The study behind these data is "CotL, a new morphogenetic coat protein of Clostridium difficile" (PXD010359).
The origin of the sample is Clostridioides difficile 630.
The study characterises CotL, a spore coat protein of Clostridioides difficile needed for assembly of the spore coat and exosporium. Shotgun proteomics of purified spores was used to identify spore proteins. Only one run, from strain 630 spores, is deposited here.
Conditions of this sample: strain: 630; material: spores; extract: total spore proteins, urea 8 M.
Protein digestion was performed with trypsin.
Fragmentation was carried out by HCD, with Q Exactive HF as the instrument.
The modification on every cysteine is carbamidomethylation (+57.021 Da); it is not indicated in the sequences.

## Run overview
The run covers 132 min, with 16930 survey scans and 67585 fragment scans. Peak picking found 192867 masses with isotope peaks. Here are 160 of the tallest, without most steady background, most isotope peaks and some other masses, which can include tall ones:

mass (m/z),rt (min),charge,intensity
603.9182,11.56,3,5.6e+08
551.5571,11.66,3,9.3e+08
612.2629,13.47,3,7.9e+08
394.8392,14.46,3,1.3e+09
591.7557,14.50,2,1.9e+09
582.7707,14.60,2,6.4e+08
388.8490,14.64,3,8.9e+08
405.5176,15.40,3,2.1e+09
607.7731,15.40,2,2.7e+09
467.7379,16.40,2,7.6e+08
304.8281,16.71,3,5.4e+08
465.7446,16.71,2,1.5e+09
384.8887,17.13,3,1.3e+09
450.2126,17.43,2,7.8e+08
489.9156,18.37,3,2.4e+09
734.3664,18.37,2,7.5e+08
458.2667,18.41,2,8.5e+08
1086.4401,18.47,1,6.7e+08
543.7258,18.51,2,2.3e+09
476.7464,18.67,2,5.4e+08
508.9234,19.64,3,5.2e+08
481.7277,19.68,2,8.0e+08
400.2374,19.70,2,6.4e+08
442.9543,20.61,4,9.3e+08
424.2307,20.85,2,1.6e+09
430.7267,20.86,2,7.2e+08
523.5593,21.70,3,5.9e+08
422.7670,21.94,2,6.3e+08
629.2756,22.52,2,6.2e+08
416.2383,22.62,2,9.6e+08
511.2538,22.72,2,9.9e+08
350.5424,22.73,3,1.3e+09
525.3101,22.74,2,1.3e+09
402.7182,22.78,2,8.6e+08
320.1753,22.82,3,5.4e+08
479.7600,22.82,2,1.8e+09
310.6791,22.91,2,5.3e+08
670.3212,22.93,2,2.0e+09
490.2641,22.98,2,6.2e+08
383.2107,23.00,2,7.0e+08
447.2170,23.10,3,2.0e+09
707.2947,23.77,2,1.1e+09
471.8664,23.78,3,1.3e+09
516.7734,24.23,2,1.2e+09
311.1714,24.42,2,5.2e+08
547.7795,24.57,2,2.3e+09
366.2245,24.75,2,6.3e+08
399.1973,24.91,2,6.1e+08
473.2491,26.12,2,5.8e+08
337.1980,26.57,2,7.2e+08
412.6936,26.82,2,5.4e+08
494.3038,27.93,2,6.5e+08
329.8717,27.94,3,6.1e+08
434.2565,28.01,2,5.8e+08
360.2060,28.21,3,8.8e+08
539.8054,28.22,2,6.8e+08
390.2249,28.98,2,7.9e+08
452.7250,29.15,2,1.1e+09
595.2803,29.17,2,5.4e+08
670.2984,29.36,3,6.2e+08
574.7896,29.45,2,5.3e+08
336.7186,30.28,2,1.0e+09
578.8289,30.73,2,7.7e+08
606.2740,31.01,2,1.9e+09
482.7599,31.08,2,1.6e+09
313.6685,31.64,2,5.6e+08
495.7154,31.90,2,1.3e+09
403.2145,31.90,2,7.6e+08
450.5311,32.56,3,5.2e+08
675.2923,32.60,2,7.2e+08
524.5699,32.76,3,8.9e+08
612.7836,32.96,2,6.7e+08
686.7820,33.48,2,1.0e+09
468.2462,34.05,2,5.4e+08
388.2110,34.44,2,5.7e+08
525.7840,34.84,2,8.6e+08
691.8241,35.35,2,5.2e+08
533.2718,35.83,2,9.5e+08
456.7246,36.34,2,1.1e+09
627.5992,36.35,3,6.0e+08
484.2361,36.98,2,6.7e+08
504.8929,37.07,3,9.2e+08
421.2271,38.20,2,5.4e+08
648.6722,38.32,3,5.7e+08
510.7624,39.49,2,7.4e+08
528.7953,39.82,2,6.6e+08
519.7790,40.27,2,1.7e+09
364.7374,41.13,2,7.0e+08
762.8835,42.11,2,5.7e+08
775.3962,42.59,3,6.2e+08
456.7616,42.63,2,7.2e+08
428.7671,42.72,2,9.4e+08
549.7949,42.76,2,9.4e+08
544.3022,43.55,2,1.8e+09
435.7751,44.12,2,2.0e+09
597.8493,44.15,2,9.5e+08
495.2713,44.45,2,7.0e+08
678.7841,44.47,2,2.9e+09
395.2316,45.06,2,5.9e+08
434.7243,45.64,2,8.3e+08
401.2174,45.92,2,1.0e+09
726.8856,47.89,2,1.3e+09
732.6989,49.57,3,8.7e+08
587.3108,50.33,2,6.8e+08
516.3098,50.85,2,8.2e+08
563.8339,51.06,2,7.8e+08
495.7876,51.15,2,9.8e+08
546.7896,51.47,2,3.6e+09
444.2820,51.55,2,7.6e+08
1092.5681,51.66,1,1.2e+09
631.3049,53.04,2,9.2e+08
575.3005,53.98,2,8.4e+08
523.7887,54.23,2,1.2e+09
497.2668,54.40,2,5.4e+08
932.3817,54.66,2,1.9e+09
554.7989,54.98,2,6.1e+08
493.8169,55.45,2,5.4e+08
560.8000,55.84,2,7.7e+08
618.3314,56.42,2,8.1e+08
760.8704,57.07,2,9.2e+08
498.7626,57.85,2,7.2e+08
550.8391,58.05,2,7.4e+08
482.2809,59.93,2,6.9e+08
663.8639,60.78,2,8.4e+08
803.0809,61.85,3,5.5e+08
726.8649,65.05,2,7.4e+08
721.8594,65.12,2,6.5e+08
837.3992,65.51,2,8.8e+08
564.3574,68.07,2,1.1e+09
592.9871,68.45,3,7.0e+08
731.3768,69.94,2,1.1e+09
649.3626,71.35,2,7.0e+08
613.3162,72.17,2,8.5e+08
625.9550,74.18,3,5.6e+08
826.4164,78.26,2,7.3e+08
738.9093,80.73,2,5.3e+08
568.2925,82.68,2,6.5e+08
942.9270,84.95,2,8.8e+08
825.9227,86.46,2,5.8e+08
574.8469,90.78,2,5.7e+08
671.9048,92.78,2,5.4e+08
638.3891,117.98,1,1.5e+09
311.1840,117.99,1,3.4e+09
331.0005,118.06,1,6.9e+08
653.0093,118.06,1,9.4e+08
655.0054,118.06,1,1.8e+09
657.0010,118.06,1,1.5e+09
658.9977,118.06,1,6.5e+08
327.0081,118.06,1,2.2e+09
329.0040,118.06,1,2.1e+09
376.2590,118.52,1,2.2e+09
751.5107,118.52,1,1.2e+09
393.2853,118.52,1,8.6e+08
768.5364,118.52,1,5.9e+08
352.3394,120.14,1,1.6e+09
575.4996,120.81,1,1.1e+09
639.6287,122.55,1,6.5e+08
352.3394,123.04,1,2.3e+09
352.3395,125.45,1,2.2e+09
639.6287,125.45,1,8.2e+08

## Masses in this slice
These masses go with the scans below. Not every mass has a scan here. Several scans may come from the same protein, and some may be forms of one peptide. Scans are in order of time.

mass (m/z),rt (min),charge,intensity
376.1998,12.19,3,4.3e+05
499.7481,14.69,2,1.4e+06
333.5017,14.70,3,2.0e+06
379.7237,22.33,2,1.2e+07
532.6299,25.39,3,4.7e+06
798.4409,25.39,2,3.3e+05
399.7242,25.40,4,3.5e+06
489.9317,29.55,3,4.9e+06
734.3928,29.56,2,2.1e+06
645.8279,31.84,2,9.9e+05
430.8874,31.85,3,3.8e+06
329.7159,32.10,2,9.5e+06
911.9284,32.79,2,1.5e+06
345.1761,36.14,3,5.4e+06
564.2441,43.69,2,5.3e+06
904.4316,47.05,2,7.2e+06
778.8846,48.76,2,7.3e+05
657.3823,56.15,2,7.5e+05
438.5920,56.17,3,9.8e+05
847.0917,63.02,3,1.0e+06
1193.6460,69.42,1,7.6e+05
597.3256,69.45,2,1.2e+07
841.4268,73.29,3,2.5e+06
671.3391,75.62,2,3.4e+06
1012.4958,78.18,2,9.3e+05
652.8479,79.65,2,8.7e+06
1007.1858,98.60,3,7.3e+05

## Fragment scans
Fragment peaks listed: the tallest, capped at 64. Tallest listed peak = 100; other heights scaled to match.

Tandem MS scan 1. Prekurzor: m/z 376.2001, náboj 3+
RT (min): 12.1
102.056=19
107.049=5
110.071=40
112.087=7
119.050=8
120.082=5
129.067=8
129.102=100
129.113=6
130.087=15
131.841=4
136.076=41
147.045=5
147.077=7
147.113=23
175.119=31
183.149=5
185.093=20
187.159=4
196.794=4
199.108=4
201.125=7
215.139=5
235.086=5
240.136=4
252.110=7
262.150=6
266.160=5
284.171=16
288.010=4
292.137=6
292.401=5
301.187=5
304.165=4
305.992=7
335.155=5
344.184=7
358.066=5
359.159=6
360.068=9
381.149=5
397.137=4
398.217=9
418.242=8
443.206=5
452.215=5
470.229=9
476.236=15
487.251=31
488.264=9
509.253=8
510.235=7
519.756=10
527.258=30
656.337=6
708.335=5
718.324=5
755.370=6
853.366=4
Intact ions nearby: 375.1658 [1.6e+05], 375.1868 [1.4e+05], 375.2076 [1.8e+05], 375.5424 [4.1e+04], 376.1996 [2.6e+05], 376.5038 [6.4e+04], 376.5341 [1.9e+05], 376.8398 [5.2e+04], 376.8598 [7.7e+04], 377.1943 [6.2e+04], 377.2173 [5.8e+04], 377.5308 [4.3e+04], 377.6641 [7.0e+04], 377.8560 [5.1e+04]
Assignment: KVGSDIENHK 98%
Annotation:
- 147.11: y1
- 284.17: y2
- 398.22: y3
- 527.26: y4
- 755.37: y6
- 487.25: b5
- 129.10: y1-H2O
- 130.09: y1-NH3
- 266.16: y2-H2O
- 510.24: y4-NH3
- 470.23: b5-NH3
- 359.16: int. VGSD
- 381.15: int. ENH
- 102.06: Imm-E
- 110.07: Imm-H

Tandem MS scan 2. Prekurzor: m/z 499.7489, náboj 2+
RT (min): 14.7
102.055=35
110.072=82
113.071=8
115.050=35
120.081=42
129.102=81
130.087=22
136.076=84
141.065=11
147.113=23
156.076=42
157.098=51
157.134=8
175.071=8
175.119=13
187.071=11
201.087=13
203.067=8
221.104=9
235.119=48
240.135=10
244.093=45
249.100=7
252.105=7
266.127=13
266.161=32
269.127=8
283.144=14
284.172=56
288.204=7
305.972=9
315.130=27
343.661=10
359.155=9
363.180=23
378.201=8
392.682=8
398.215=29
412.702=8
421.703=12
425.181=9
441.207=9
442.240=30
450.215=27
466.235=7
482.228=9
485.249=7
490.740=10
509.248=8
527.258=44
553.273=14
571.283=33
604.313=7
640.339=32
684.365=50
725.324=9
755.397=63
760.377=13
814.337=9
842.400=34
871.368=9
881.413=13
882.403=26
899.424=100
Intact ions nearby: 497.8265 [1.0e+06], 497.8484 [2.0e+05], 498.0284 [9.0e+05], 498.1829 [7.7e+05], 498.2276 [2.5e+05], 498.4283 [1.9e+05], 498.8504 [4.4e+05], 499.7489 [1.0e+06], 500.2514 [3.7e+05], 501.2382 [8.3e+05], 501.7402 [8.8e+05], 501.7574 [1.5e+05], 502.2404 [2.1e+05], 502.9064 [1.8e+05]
Compared with scan 1, this peptide measures about 128.10 Da lighter. Recurring here: that scan's y1, y2, y3 and y4. Moved by the same mass: scan 1's b5 to 359.16 (b4 here).
Assignment: VGSDIENHK 95%
Annotation:
- 147.11: y1
- 284.17: y2
- 398.22: y3
- 527.26: y4
- 640.34: y5
- 842.40: y7
- 421.70: y7²⁺
- 899.42: y8
- 450.22: y8²⁺
- 157.10: b2
- 359.16: b4
- 130.09: y1-NH3
- 266.16: y2-H2O
- 509.25: y4-H2O
- 412.70: y7-H2O²⁺
- 881.41: y8-H2O
- 882.40: y8-NH3
- 441.21: y8-H2O²⁺
- 129.10: a2
- 490.74: precursor-H2O²⁺
- 175.07: int. SD-CO
- 203.07: int. SD
- 244.09: int. EN
- 102.06: Imm-E
- 110.07: Imm-H

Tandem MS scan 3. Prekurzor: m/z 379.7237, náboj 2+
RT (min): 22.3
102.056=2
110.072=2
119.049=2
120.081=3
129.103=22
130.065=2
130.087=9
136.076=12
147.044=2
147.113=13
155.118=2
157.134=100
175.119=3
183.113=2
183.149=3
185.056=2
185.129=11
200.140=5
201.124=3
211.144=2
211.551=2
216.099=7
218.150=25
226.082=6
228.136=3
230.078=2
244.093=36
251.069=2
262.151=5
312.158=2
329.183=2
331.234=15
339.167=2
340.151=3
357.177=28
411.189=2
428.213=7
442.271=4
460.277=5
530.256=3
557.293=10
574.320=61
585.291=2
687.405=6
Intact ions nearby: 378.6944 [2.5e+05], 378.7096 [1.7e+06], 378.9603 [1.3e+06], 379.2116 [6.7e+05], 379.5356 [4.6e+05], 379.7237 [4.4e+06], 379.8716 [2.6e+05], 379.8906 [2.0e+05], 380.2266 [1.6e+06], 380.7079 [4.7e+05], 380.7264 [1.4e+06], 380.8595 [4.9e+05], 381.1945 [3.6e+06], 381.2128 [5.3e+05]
Assignment: AINEIAK 80%; else ALNELAK 15%
Annotation (top candidate):
- 147.11: y1
- 218.15: y2
- 331.23: y3
- 460.28: y4
- 574.32: y5
- 687.41: y6
- 185.13: b2
- 428.21: b4
- 129.10: y1-H2O
- 130.09: y1-NH3
- 200.14: y2-H2O
- 201.12: y2-NH3
- 442.27: y4-H2O
- 557.29: y5-NH3
- 411.19: b4-NH3
- 157.13: a2
- 216.10: int. NE-CO
- 226.08: int. NE-H2O
- 228.14: int. IN
- 244.09: int. NE
- 339.17: int. INE-H2O
- 357.18: int. INE
- 102.06: Imm-E

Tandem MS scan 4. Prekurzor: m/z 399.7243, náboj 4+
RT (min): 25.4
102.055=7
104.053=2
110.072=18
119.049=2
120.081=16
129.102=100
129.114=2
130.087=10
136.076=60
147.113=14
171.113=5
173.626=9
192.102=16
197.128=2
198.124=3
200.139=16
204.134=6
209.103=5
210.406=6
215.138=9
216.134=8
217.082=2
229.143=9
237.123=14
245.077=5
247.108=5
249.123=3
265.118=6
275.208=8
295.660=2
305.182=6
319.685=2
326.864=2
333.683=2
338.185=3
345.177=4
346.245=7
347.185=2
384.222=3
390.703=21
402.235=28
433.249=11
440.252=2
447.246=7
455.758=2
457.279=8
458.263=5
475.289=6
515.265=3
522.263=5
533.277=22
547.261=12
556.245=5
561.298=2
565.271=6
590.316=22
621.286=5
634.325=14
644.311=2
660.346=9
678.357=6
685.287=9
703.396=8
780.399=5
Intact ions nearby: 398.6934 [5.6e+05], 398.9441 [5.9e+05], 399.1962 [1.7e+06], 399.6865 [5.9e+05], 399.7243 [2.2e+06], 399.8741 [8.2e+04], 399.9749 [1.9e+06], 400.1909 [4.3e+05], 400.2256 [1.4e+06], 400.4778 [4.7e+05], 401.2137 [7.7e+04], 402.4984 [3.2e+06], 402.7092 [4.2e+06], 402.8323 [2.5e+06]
Assignment: SKEIAHNLIDEAKK 99%
Annotation:
- 147.11: y1
- 275.21: y2
- 346.25: y3
- 173.63: y3²⁺
- 475.29: y4
- 590.32: y5
- 295.66: y5²⁺
- 703.40: y6
- 216.13: b2
- 345.18: b3
- 458.26: b4
- 333.68: b6²⁺
- 780.40: b7
- 390.70: b7²⁺
- 447.25: b8²⁺
- 561.30: b10²⁺
- 129.10: y1-H2O
- 130.09: y1-NH3
- 457.28: y4-H2O
- 229.14: y4-H2O²⁺
- 198.12: b2-H2O
- 440.25: b4-H2O
- 102.06: Imm-E
- 110.07: Imm-H
Another precursor seems to contribute: YTMPTGK, 2+, precursor 399.20. Ions: y2 204.13, b2 265.12, y3 305.18, y4 402.24, y5 533.28, y6 634.33

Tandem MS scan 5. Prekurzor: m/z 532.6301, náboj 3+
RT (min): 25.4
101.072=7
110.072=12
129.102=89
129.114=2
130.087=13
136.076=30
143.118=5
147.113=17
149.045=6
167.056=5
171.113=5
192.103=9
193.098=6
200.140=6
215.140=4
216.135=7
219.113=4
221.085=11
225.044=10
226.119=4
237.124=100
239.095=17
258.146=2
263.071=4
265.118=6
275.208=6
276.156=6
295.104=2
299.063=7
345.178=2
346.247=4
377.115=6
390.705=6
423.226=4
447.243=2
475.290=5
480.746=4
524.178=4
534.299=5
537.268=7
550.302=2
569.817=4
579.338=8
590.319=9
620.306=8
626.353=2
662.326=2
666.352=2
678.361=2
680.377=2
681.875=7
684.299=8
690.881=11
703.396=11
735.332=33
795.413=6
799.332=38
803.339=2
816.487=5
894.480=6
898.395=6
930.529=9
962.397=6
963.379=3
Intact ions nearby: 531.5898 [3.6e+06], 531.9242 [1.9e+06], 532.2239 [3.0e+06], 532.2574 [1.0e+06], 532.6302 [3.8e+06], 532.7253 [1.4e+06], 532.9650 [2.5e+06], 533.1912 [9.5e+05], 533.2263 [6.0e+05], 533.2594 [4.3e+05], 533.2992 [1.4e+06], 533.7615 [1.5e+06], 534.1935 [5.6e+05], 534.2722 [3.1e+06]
The same neutral mass as scan 4, at another charge and at about the same time. Recurring here: that scan's b7²⁺, b8²⁺, y1, y2, y3, y4, y5 and y6.
Assignment: SKEIAHNLIDEAKK 99%
Annotation:
- 147.11: y1
- 275.21: y2
- 346.25: y3
- 475.29: y4
- 590.32: y5
- 703.40: y6
- 816.49: y7
- 930.53: y8
- 534.30: y9²⁺
- 569.82: y10²⁺
- 626.35: y11²⁺
- 690.88: y12²⁺
- 216.14: b2
- 345.18: b3
- 666.35: b6
- 390.71: b7²⁺
- 447.24: b8²⁺
- 129.10: y1-H2O
- 130.09: y1-NH3
- 681.88: y12-H2O²⁺
- 110.07: Imm-H
Another precursor seems to contribute: TYDM[Oxidation]NFEK, 2+, precursor 532.22. Ions: b2 265.12, y2 276.16, y3 423.23, y4 537.27, y6 799.33, y7 962.40

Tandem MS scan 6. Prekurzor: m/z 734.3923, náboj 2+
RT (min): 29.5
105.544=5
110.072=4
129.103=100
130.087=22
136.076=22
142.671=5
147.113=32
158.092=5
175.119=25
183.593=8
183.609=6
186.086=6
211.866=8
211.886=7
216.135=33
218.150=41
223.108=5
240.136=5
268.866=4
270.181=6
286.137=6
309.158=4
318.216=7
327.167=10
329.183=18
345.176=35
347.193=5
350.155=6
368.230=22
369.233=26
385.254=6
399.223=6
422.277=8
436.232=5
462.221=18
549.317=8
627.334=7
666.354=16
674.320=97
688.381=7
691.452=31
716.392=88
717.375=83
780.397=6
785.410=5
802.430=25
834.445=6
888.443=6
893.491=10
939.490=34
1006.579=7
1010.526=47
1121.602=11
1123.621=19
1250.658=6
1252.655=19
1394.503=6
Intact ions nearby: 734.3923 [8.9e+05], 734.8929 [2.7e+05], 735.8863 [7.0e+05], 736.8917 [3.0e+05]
Against scan 4, this peptide measures about 128.10 Da lighter. Recurring here: that scan's b2, b3, b7 and y1. Moved by the same mass: that scan's y3 to 218.15 (y2 here), y4 to 347.19 (y3 here), y5 to 462.22 (y4 here).
Assignment: SKEIAHNLIDEAK 99%
Annotation:
- 147.11: y1
- 218.15: y2
- 347.19: y3
- 462.22: y4
- 688.38: y6
- 802.43: y7
- 939.49: y8
- 1010.53: y9
- 1123.62: y10
- 1252.66: y11
- 216.14: b2
- 345.18: b3
- 666.35: b6
- 780.40: b7
- 893.49: b8
- 1006.58: b9
- 1121.60: b10
- 1250.66: b11
- 129.10: y1-H2O
- 130.09: y1-NH3
- 329.18: y3-H2O
- 785.41: y7-NH3
- 327.17: b3-H2O
- 436.23: int. IAHN
- 110.07: Imm-H

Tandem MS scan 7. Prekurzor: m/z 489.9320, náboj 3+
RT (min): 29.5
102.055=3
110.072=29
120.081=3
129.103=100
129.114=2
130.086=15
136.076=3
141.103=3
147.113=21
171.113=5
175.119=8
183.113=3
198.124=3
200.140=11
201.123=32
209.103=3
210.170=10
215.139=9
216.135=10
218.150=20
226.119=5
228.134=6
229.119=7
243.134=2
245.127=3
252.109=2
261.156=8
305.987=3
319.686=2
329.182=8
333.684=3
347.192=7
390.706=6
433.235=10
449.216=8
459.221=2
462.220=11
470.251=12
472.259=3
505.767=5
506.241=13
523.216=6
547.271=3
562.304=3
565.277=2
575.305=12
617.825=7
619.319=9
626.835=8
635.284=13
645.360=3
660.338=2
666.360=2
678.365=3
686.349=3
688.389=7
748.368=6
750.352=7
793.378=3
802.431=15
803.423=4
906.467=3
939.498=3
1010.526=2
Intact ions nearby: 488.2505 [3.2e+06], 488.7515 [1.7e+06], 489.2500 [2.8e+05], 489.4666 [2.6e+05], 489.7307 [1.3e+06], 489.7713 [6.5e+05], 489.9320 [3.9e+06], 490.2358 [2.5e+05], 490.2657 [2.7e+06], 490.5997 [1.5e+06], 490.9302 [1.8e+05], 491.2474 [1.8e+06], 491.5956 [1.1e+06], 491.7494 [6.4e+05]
The same neutral mass as scan 6, in a different charge state and at about the same time. Shared peaks include that scan's y1, y2, y3, y4, y6, y7, y8 and y9.
Assignment: SKEIAHNLIDEAK 99%
Annotation:
- 147.11: y1
- 218.15: y2
- 347.19: y3
- 462.22: y4
- 575.31: y5
- 688.39: y6
- 802.43: y7
- 939.50: y8
- 470.25: y8²⁺
- 1010.53: y9
- 505.77: y9²⁺
- 562.30: y10²⁺
- 626.84: y11²⁺
- 216.14: b2
- 666.36: b6
- 333.68: b6²⁺
- 390.71: b7²⁺
- 129.10: y1-H2O
- 130.09: y1-NH3
- 200.14: y2-H2O
- 201.12: y2-NH3
- 329.18: y3-H2O
- 617.83: y11-H2O²⁺
- 198.12: b2-H2O
- 209.10: int. AH
- 215.14: int. EI-CO
- 228.13: int. NL
- 229.12: int. ID
- 243.13: int. EI
- 252.11: int. HN
- 102.06: Imm-E
- 110.07: Imm-H

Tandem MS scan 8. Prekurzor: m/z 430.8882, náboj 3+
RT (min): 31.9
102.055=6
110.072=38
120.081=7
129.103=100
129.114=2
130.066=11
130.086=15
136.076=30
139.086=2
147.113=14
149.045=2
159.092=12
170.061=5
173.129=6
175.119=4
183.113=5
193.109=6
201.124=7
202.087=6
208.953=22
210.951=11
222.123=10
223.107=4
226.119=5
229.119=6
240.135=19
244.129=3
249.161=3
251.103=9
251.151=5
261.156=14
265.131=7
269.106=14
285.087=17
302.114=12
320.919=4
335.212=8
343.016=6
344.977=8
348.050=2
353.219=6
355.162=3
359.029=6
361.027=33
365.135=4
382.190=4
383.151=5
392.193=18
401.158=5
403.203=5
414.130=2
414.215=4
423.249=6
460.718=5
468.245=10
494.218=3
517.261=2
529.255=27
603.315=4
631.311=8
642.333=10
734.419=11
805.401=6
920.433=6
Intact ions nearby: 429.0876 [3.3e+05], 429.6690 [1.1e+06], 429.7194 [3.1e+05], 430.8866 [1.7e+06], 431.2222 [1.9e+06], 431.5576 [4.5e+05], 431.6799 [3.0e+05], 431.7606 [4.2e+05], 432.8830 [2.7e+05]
Assignment: EKLDYIHMNK 99%
Annotation:
- 147.11: y1
- 261.16: y2
- 392.19: y3
- 529.26: y4
- 265.13: y4²⁺
- 642.33: y5
- 805.40: y6
- 403.20: y6²⁺
- 920.43: y7
- 460.72: y7²⁺
- 517.26: y8²⁺
- 129.10: y1-H2O
- 130.09: y1-NH3
- 244.13: y2-NH3
- 240.14: b2-H2O
- 353.22: b3-H2O
- 468.25: b4-H2O
- 631.31: b5-H2O
- 102.06: a1
- 382.19: int. IHM
- 383.15: int. HMN
- 414.22: int. YIH
- 110.07: Imm-H
- 136.08: Imm-Y

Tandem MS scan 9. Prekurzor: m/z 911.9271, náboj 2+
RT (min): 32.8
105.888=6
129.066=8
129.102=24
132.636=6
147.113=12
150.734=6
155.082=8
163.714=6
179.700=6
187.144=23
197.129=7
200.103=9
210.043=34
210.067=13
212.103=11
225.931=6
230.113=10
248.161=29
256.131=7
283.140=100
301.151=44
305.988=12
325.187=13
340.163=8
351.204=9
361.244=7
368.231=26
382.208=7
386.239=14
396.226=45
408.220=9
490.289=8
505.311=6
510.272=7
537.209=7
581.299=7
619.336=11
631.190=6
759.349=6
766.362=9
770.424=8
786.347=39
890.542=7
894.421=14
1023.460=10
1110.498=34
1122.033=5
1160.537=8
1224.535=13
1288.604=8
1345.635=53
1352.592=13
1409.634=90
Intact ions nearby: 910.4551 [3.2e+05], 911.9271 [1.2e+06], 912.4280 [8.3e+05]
Assignment: AGATIGGANSEQM[Oxidation]EEITK 99%
Annotation:
- 147.11: y1
- 248.16: y2
- 361.24: y3
- 490.29: y4
- 619.34: y5
- 766.36: y6
- 894.42: y7
- 1023.46: y8
- 1110.50: y9
- 1224.54: y10
- 1352.59: y12
- 1409.63: y13
- 129.07: b2
- 200.10: b3
- 301.15: b4
- 129.10: y1-H2O
- 1160.54: y10-CH4SO
- 1288.60: y12-CH4SO
- 283.14: b4-H2O
- 396.23: b5-H2O
- 510.27: b7-H2O
- 581.30: b8-H2O
- 212.10: int. GAT-H2O
- 230.11: int. GAT

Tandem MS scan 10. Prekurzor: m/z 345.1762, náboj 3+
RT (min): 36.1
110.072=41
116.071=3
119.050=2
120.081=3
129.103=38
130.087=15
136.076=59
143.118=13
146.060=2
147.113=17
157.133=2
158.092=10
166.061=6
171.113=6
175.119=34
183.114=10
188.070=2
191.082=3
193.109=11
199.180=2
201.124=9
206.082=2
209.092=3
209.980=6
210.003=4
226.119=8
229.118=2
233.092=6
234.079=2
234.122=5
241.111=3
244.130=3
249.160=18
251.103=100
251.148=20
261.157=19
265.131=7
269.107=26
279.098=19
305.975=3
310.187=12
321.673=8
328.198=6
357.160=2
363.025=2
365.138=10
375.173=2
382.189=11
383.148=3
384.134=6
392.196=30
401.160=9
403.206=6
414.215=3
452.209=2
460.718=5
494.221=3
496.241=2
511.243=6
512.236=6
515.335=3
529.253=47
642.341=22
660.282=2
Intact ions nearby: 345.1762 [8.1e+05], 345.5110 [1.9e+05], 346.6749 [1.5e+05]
Relative to scan 8, this peptide measures about 257.14 Da lighter. The peaks in common include that scan's y1, y2, y3, y4, y4²⁺, y5, y6²⁺ and y7²⁺.
Assignment: LDYIHMNK 99%
Annotation:
- 147.11: y1
- 261.16: y2
- 392.20: y3
- 529.25: y4
- 265.13: y4²⁺
- 642.34: y5
- 321.67: y5²⁺
- 403.21: y6²⁺
- 460.72: y7²⁺
- 229.12: b2
- 129.10: y1-H2O
- 130.09: y1-NH3
- 244.13: y2-NH3
- 375.17: y3-NH3
- 511.24: y4-H2O
- 452.21: y7-NH3²⁺
- 201.12: a2
- 241.11: int. HM-CO
- 251.10: int. DY-CO
- 251.15: int. IH
- 269.11: int. HM
- 279.10: int. DY
- 382.19: int. IHM
- 383.15: int. HMN
- 414.22: int. YIH
- 110.07: Imm-H
- 136.08: Imm-Y

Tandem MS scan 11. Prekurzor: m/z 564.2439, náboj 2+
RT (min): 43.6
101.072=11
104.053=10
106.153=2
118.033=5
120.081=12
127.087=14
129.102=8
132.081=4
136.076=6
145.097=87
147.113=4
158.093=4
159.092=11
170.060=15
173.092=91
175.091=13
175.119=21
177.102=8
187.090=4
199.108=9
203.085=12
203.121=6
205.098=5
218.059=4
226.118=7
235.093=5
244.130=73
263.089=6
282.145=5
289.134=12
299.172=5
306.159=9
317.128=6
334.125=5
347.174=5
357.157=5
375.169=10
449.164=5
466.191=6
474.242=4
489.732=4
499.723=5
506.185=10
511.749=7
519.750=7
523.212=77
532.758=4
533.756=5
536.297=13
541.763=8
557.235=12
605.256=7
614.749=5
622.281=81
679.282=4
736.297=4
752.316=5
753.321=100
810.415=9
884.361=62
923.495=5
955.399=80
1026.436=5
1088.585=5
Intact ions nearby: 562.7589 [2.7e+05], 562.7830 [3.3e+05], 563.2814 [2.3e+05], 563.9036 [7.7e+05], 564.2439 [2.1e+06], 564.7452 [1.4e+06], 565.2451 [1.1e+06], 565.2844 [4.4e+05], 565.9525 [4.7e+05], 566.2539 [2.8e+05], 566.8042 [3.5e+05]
Assignment: TAAMMVGCMR 99%
Annotation:
- 175.12: y1
- 306.16: y2
- 466.19: y3
- 523.21: y4
- 622.28: y5
- 753.32: y6
- 884.36: y7
- 955.40: y8
- 1026.44: y9
- 173.09: b2
- 244.13: b3
- 375.17: b4
- 158.09: y1-NH3
- 289.13: y2-NH3
- 449.16: y3-NH3
- 506.19: y4-NH3
- 605.26: y5-NH3
- 736.30: y6-NH3
- 226.12: b3-H2O
- 357.16: b4-H2O
- 145.10: a2
- 347.17: a4
- 175.09: int. AM-CO
- 203.09: int. AM
- 218.06: int. GC
- 235.09: int. MM-CO
- 263.09: int. MM
- 317.13: int. VGC
- 334.13: int. AMM
- 104.05: Imm-M

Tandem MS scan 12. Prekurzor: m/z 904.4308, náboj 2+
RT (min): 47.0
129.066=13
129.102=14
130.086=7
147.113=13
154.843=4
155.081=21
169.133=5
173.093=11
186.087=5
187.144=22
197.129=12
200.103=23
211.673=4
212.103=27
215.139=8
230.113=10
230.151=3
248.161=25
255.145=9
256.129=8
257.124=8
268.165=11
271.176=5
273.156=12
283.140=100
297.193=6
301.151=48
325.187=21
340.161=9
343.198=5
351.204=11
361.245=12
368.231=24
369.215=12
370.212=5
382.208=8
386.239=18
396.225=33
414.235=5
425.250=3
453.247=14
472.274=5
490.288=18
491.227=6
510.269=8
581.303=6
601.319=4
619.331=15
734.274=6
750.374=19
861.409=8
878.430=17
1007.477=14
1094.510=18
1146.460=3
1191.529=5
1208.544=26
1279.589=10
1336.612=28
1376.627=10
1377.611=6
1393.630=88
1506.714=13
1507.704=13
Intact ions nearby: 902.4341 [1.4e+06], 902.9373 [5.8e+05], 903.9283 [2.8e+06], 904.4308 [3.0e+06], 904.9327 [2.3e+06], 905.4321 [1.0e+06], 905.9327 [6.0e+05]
Assignment: AGATIGGANSEQMEEITK selected as M+1 99%
Annotation:
- 147.11: y1
- 248.16: y2
- 361.25: y3
- 490.29: y4
- 619.33: y5
- 750.37: y6
- 878.43: y7
- 1007.48: y8
- 1094.51: y9
- 1208.54: y10
- 1279.59: y11
- 1336.61: y12
- 1393.63: y13
- 1506.71: y14
- 129.07: b2
- 200.10: b3
- 301.15: b4
- 414.24: b5
- 129.10: y1-H2O
- 130.09: y1-NH3
- 230.15: y2-H2O
- 472.27: y4-H2O
- 601.32: y5-H2O
- 861.41: y7-NH3
- 1191.53: y10-NH3
- 283.14: b4-H2O
- 396.23: b5-H2O
- 453.25: b6-H2O
- 510.27: b7-H2O
- 581.30: b8-H2O
- 273.16: a4
- 386.24: a5
- 155.08: int. AT-H2O
- 173.09: int. AT
- 186.09: int. AN
- 187.14: int. TI-CO
- 197.13: int. TI-H2O
- 212.10: int. GAT-H2O
- 215.14: int. TI
- 230.11: int. GAT
- 343.20: int. GATI
- 1507.70: y14 isotope

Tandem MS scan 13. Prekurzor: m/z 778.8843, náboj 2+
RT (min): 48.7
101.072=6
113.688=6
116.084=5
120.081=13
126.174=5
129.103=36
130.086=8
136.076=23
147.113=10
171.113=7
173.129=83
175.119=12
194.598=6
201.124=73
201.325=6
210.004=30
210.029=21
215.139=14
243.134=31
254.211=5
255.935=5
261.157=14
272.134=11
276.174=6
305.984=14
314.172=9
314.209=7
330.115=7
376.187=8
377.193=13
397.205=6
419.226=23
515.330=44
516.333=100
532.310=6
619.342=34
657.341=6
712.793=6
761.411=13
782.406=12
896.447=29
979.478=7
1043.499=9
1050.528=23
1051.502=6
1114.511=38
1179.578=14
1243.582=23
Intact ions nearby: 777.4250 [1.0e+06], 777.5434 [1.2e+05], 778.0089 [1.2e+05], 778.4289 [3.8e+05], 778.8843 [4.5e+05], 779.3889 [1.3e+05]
Assignment: TVIEAM[Oxidation]NYSLSAGGK 99%
Annotation:
- 147.11: y1
- 261.16: y3
- 419.23: y5
- 532.31: y6
- 619.34: y7
- 782.41: y8
- 896.45: y9
- 1043.50: y10
- 1114.51: y11
- 1243.58: y12
- 201.12: b2
- 314.21: b3
- 129.10: y1-H2O
- 130.09: y1-NH3
- 1050.53: y11-CH4SO
- 173.13: a2
- 215.14: int. IE-CO
- 243.13: int. IE
- 314.17: int. IEA
- 136.08: Imm-Y

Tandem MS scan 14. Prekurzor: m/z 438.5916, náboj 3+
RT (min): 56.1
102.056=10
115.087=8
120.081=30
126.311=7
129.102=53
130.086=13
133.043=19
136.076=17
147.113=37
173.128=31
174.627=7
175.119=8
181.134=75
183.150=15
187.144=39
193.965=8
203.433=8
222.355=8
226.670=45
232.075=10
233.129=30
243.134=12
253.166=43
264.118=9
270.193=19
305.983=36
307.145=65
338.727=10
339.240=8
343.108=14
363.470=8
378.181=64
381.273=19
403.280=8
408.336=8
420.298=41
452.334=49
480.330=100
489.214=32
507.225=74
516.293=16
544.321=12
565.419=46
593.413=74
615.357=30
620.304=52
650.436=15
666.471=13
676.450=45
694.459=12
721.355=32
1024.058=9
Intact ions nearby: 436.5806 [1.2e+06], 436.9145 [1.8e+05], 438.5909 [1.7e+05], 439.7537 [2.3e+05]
Assignment: LRPILTLEACK 99%
Annotation:
- 147.11: y1
- 307.15: y2
- 378.18: y3
- 507.23: y4
- 620.30: y5
- 721.36: y6
- 270.19: b2
- 480.33: b4
- 593.41: b5
- 694.46: b6
- 129.10: y1-H2O
- 130.09: y1-NH3
- 489.21: y4-H2O
- 253.17: b2-NH3
- 175.12: b3-H2O²⁺
- 676.45: b6-H2O
- 338.73: b6-H2O²⁺
- 452.33: a4
- 565.42: a5
- 666.47: a6
- 232.08: int. AC
- 243.13: int. LE
- 102.06: Imm-E
- 133.04: Imm-C(cam)

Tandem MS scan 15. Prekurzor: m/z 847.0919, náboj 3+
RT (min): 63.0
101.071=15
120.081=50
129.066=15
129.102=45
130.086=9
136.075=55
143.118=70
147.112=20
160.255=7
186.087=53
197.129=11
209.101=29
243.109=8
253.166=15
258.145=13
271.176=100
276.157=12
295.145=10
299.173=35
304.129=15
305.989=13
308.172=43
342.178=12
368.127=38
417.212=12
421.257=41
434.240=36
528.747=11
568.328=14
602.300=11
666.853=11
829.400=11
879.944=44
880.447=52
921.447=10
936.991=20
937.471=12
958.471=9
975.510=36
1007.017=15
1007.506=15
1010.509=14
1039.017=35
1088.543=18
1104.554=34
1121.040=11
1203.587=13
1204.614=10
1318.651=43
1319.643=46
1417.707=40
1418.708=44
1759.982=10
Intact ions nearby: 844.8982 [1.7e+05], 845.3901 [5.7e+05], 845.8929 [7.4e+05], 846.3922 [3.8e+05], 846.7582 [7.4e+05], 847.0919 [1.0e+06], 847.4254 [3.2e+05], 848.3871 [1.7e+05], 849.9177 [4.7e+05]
Assignment: GAGIYGM[Oxidation]IGGQVVDVESENKQIEK selected as M+2 65%; else GAGIYGM[Oxidation]IGGQ[Deamidated]VVDVESENKQIEK selected as M+1 25%
Annotation (top candidate):
- 147.11: y1
- 276.16: y2
- 975.51: y8
- 1104.55: y9
- 1318.65: y11
- 1417.71: y12
- 879.94: y16²⁺
- 129.07: b2
- 186.09: b3
- 299.17: b4
- 129.10: y1-H2O
- 130.09: y1-NH3
- 258.15: y2-H2O
- 958.47: y8-NH3
- 101.07: a2
- 271.18: a4
- 243.11: int. GGQ
- 342.18: int. GGQV
- 368.13: int. YGM[Oxidation]
- 136.08: Imm-Y
- 880.45: y16²⁺ isotope
- 1319.64: y11 isotope
- 1418.71: y12 isotope

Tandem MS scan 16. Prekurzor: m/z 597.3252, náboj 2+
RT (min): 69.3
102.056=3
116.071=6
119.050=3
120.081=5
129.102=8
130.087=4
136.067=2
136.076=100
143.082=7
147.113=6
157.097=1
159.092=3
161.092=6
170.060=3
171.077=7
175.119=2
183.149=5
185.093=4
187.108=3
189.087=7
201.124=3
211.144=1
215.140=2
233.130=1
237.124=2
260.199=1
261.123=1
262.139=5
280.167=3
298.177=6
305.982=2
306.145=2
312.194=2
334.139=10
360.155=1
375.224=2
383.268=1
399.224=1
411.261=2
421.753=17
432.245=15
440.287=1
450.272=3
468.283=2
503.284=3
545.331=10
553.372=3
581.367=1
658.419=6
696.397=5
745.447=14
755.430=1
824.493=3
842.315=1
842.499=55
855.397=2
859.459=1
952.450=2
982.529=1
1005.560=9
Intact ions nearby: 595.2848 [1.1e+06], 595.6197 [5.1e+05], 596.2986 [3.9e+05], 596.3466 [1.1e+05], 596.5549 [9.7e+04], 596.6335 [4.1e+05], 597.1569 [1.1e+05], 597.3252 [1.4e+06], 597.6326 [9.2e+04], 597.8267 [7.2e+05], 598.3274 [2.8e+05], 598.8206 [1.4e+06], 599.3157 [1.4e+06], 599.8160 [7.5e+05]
Assignment: STYPSLLGLDK 99%
Annotation:
- 147.11: y1
- 262.14: y2
- 375.22: y3
- 432.25: y4
- 545.33: y5
- 658.42: y6
- 745.45: y7
- 842.50: y8
- 421.75: y8²⁺
- 1005.56: y9
- 503.28: y9²⁺
- 189.09: b2
- 129.10: y1-H2O
- 130.09: y1-NH3
- 824.49: y8-H2O
- 171.08: b2-H2O
- 334.14: b3-H2O
- 161.09: a2
- 157.10: int. PS-CO
- 185.09: int. PS
- 201.12: int. SL
- 233.13: int. YP-CO
- 261.12: int. YP
- 280.17: int. PSL-H2O
- 298.18: int. PSL
- 399.22: int. LGLD
- 411.26: int. PSLL
- 468.28: int. PSLLG
- 581.37: int. PSLLGL
- 136.08: Imm-Y

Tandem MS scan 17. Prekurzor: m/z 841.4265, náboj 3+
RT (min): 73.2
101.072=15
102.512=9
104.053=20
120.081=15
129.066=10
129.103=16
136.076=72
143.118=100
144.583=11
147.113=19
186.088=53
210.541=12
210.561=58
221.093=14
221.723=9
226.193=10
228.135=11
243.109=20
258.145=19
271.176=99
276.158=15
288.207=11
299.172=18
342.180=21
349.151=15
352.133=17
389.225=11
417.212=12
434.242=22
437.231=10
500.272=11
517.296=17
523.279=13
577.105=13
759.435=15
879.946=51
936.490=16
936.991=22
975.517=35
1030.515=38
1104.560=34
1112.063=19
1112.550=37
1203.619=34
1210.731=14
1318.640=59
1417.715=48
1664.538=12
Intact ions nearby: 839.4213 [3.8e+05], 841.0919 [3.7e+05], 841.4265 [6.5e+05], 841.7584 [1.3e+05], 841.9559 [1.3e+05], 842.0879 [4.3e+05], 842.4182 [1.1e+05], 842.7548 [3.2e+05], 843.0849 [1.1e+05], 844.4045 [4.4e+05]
Assignment: GAGIYGMIGGQVVDVESENKQIEK selected as M+1 99%
Annotation:
- 147.11: y1
- 276.16: y2
- 517.30: y4
- 759.44: y6
- 975.52: y8
- 879.95: y16²⁺
- 936.49: y17²⁺
- 1030.52: y19²⁺
- 1112.06: y20²⁺
- 129.07: b2
- 186.09: b3
- 299.17: b4
- 1104.56: b12
- 1203.62: b13
- 1318.64: b14
- 1417.72: b15
- 129.10: y1-H2O
- 258.15: y2-H2O
- 500.27: y4-NH3
- 101.07: a2
- 271.18: a4
- 221.09: int. YG
- 228.14: int. QV
- 243.11: int. GGQ
- 342.18: int. GGQV
- 352.13: int. YGM
- 104.05: Imm-M
- 136.08: Imm-Y
- 936.99: y17²⁺ isotope

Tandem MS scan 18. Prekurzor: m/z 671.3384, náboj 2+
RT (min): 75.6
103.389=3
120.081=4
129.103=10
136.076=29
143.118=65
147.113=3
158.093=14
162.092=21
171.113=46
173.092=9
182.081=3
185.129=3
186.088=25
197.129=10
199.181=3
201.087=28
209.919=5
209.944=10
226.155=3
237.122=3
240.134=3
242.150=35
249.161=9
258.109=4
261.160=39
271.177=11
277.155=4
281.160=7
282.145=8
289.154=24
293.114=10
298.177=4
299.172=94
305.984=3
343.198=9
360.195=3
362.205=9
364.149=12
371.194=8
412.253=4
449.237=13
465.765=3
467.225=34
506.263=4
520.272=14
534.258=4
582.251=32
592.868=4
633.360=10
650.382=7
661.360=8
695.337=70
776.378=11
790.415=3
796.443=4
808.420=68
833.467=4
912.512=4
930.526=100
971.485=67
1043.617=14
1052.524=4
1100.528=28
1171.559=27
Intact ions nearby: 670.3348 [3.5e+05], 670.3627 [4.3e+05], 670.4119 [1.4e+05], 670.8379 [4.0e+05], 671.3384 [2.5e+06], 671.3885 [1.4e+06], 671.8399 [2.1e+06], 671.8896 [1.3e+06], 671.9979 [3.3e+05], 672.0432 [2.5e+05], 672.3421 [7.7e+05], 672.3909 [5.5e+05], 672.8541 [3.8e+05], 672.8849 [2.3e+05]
Assignment: GLAEYIIDREY 99%
Annotation:
- 182.08: y1
- 467.23: y3
- 582.25: y4
- 695.34: y5
- 808.42: y6
- 971.49: y7
- 1100.53: y8
- 1171.56: y9
- 171.11: b2
- 242.15: b3
- 371.19: b4
- 534.26: b5
- 293.11: y2-H2O
- 790.42: y6-H2O
- 143.12: a2
- 343.20: a4
- 506.26: a5
- 173.09: int. AE-CO
- 185.13: int. LA
- 201.09: int. AE
- 249.16: int. YI-CO
- 277.16: int. YI
- 364.15: int. AEY
- 136.08: Imm-Y

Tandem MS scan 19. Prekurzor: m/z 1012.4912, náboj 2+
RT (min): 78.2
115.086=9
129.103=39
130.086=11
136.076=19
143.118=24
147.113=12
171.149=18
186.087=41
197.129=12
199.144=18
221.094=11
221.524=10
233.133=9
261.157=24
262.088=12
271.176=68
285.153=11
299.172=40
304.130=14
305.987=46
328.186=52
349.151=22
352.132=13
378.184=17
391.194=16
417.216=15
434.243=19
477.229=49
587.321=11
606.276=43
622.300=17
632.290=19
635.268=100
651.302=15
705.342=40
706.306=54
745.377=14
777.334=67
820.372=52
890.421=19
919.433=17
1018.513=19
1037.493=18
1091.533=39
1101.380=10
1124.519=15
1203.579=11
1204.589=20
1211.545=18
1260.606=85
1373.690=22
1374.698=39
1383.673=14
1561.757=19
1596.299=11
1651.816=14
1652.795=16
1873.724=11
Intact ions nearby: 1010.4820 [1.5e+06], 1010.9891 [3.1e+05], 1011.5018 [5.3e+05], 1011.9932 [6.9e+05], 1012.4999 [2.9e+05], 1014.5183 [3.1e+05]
Assignment: GAGIYGMIGGQVVDVESENK selected as M+1 99%
Annotation:
- 147.11: y1
- 261.16: y2
- 477.23: y4
- 606.28: y5
- 705.34: y6
- 820.37: y7
- 919.43: y8
- 1018.51: y9
- 1203.58: y11
- 1260.61: y12
- 1373.69: y13
- 1561.76: y15
- 186.09: b3
- 299.17: b4
- 129.10: y1-H2O
- 130.09: y1-NH3
- 622.30: y12-NH3²⁺
- 632.29: b7-H2O
- 745.38: b8-H2O
- 271.18: a4
- 352.13: int. YGM
- 136.08: Imm-Y
- 1204.59: y11 isotope
- 1374.70: y13 isotope

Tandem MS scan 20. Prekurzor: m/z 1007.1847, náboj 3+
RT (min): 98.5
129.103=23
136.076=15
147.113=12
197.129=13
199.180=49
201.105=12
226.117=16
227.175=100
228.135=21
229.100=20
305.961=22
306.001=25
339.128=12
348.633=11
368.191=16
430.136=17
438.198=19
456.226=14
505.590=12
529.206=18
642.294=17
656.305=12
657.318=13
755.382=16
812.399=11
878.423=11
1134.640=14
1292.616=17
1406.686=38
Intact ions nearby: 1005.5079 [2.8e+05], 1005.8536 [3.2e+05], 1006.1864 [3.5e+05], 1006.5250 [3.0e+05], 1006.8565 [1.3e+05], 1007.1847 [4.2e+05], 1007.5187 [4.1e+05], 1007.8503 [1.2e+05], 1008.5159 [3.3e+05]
Assignment: unassigned

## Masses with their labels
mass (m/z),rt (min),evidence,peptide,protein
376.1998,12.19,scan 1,KVGSDIENHK,ispA
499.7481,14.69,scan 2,VGSDIENHK,ispA
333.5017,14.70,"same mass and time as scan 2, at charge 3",VGSDIENHK,ispA
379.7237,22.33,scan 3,AINEIAK (I or L uncertain),ispA
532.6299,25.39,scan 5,SKEIAHNLIDEAKK,ispA
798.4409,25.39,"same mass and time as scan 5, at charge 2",SKEIAHNLIDEAKK,ispA
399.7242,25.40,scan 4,SKEIAHNLIDEAKK,ispA
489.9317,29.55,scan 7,SKEIAHNLIDEAK,ispA
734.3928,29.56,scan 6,SKEIAHNLIDEAK,ispA
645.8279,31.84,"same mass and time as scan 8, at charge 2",EKLDYIHMNK,ispA
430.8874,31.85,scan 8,EKLDYIHMNK,ispA
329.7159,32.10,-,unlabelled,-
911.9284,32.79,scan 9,AGATIGGANSEQM[Oxidation]EEITK,ispA
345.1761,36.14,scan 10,LDYIHMNK,ispA
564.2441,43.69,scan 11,TAAMMVGCMR,ispA
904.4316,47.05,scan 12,AGATIGGANSEQMEEITK selected as M+1,ispA
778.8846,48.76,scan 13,TVIEAM[Oxidation]NYSLSAGGK,ispA
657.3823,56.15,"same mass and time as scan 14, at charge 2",LRPILTLEACK,ispA
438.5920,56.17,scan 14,LRPILTLEACK,ispA
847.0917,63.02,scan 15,GAGIYGM[Oxidation]IGGQVVDVESENKQIEK selected as M+2 (uncertain),ispA
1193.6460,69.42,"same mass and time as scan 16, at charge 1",STYPSLLGLDK,ispA
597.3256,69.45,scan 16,STYPSLLGLDK,ispA
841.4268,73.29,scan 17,GAGIYGMIGGQVVDVESENKQIEK selected as M+1,ispA
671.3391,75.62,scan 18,GLAEYIIDREY,ispA
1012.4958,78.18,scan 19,GAGIYGMIGGQVVDVESENK selected as M+1,ispA
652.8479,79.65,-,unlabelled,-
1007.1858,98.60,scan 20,unlabelled,-

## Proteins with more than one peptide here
- Scans 1, 2, 3, 4, 5, 6, 7, 8, 9, 10, 11, 12, 13, 14, 15, 16, 17, 18 and 19: 15 peptides of Farnesyl diphosphate synthase (ispA, Q18B64). These scans cover residues 31-45, 47-57, 141-209, 237-271 and 285-295 of its 295 residues.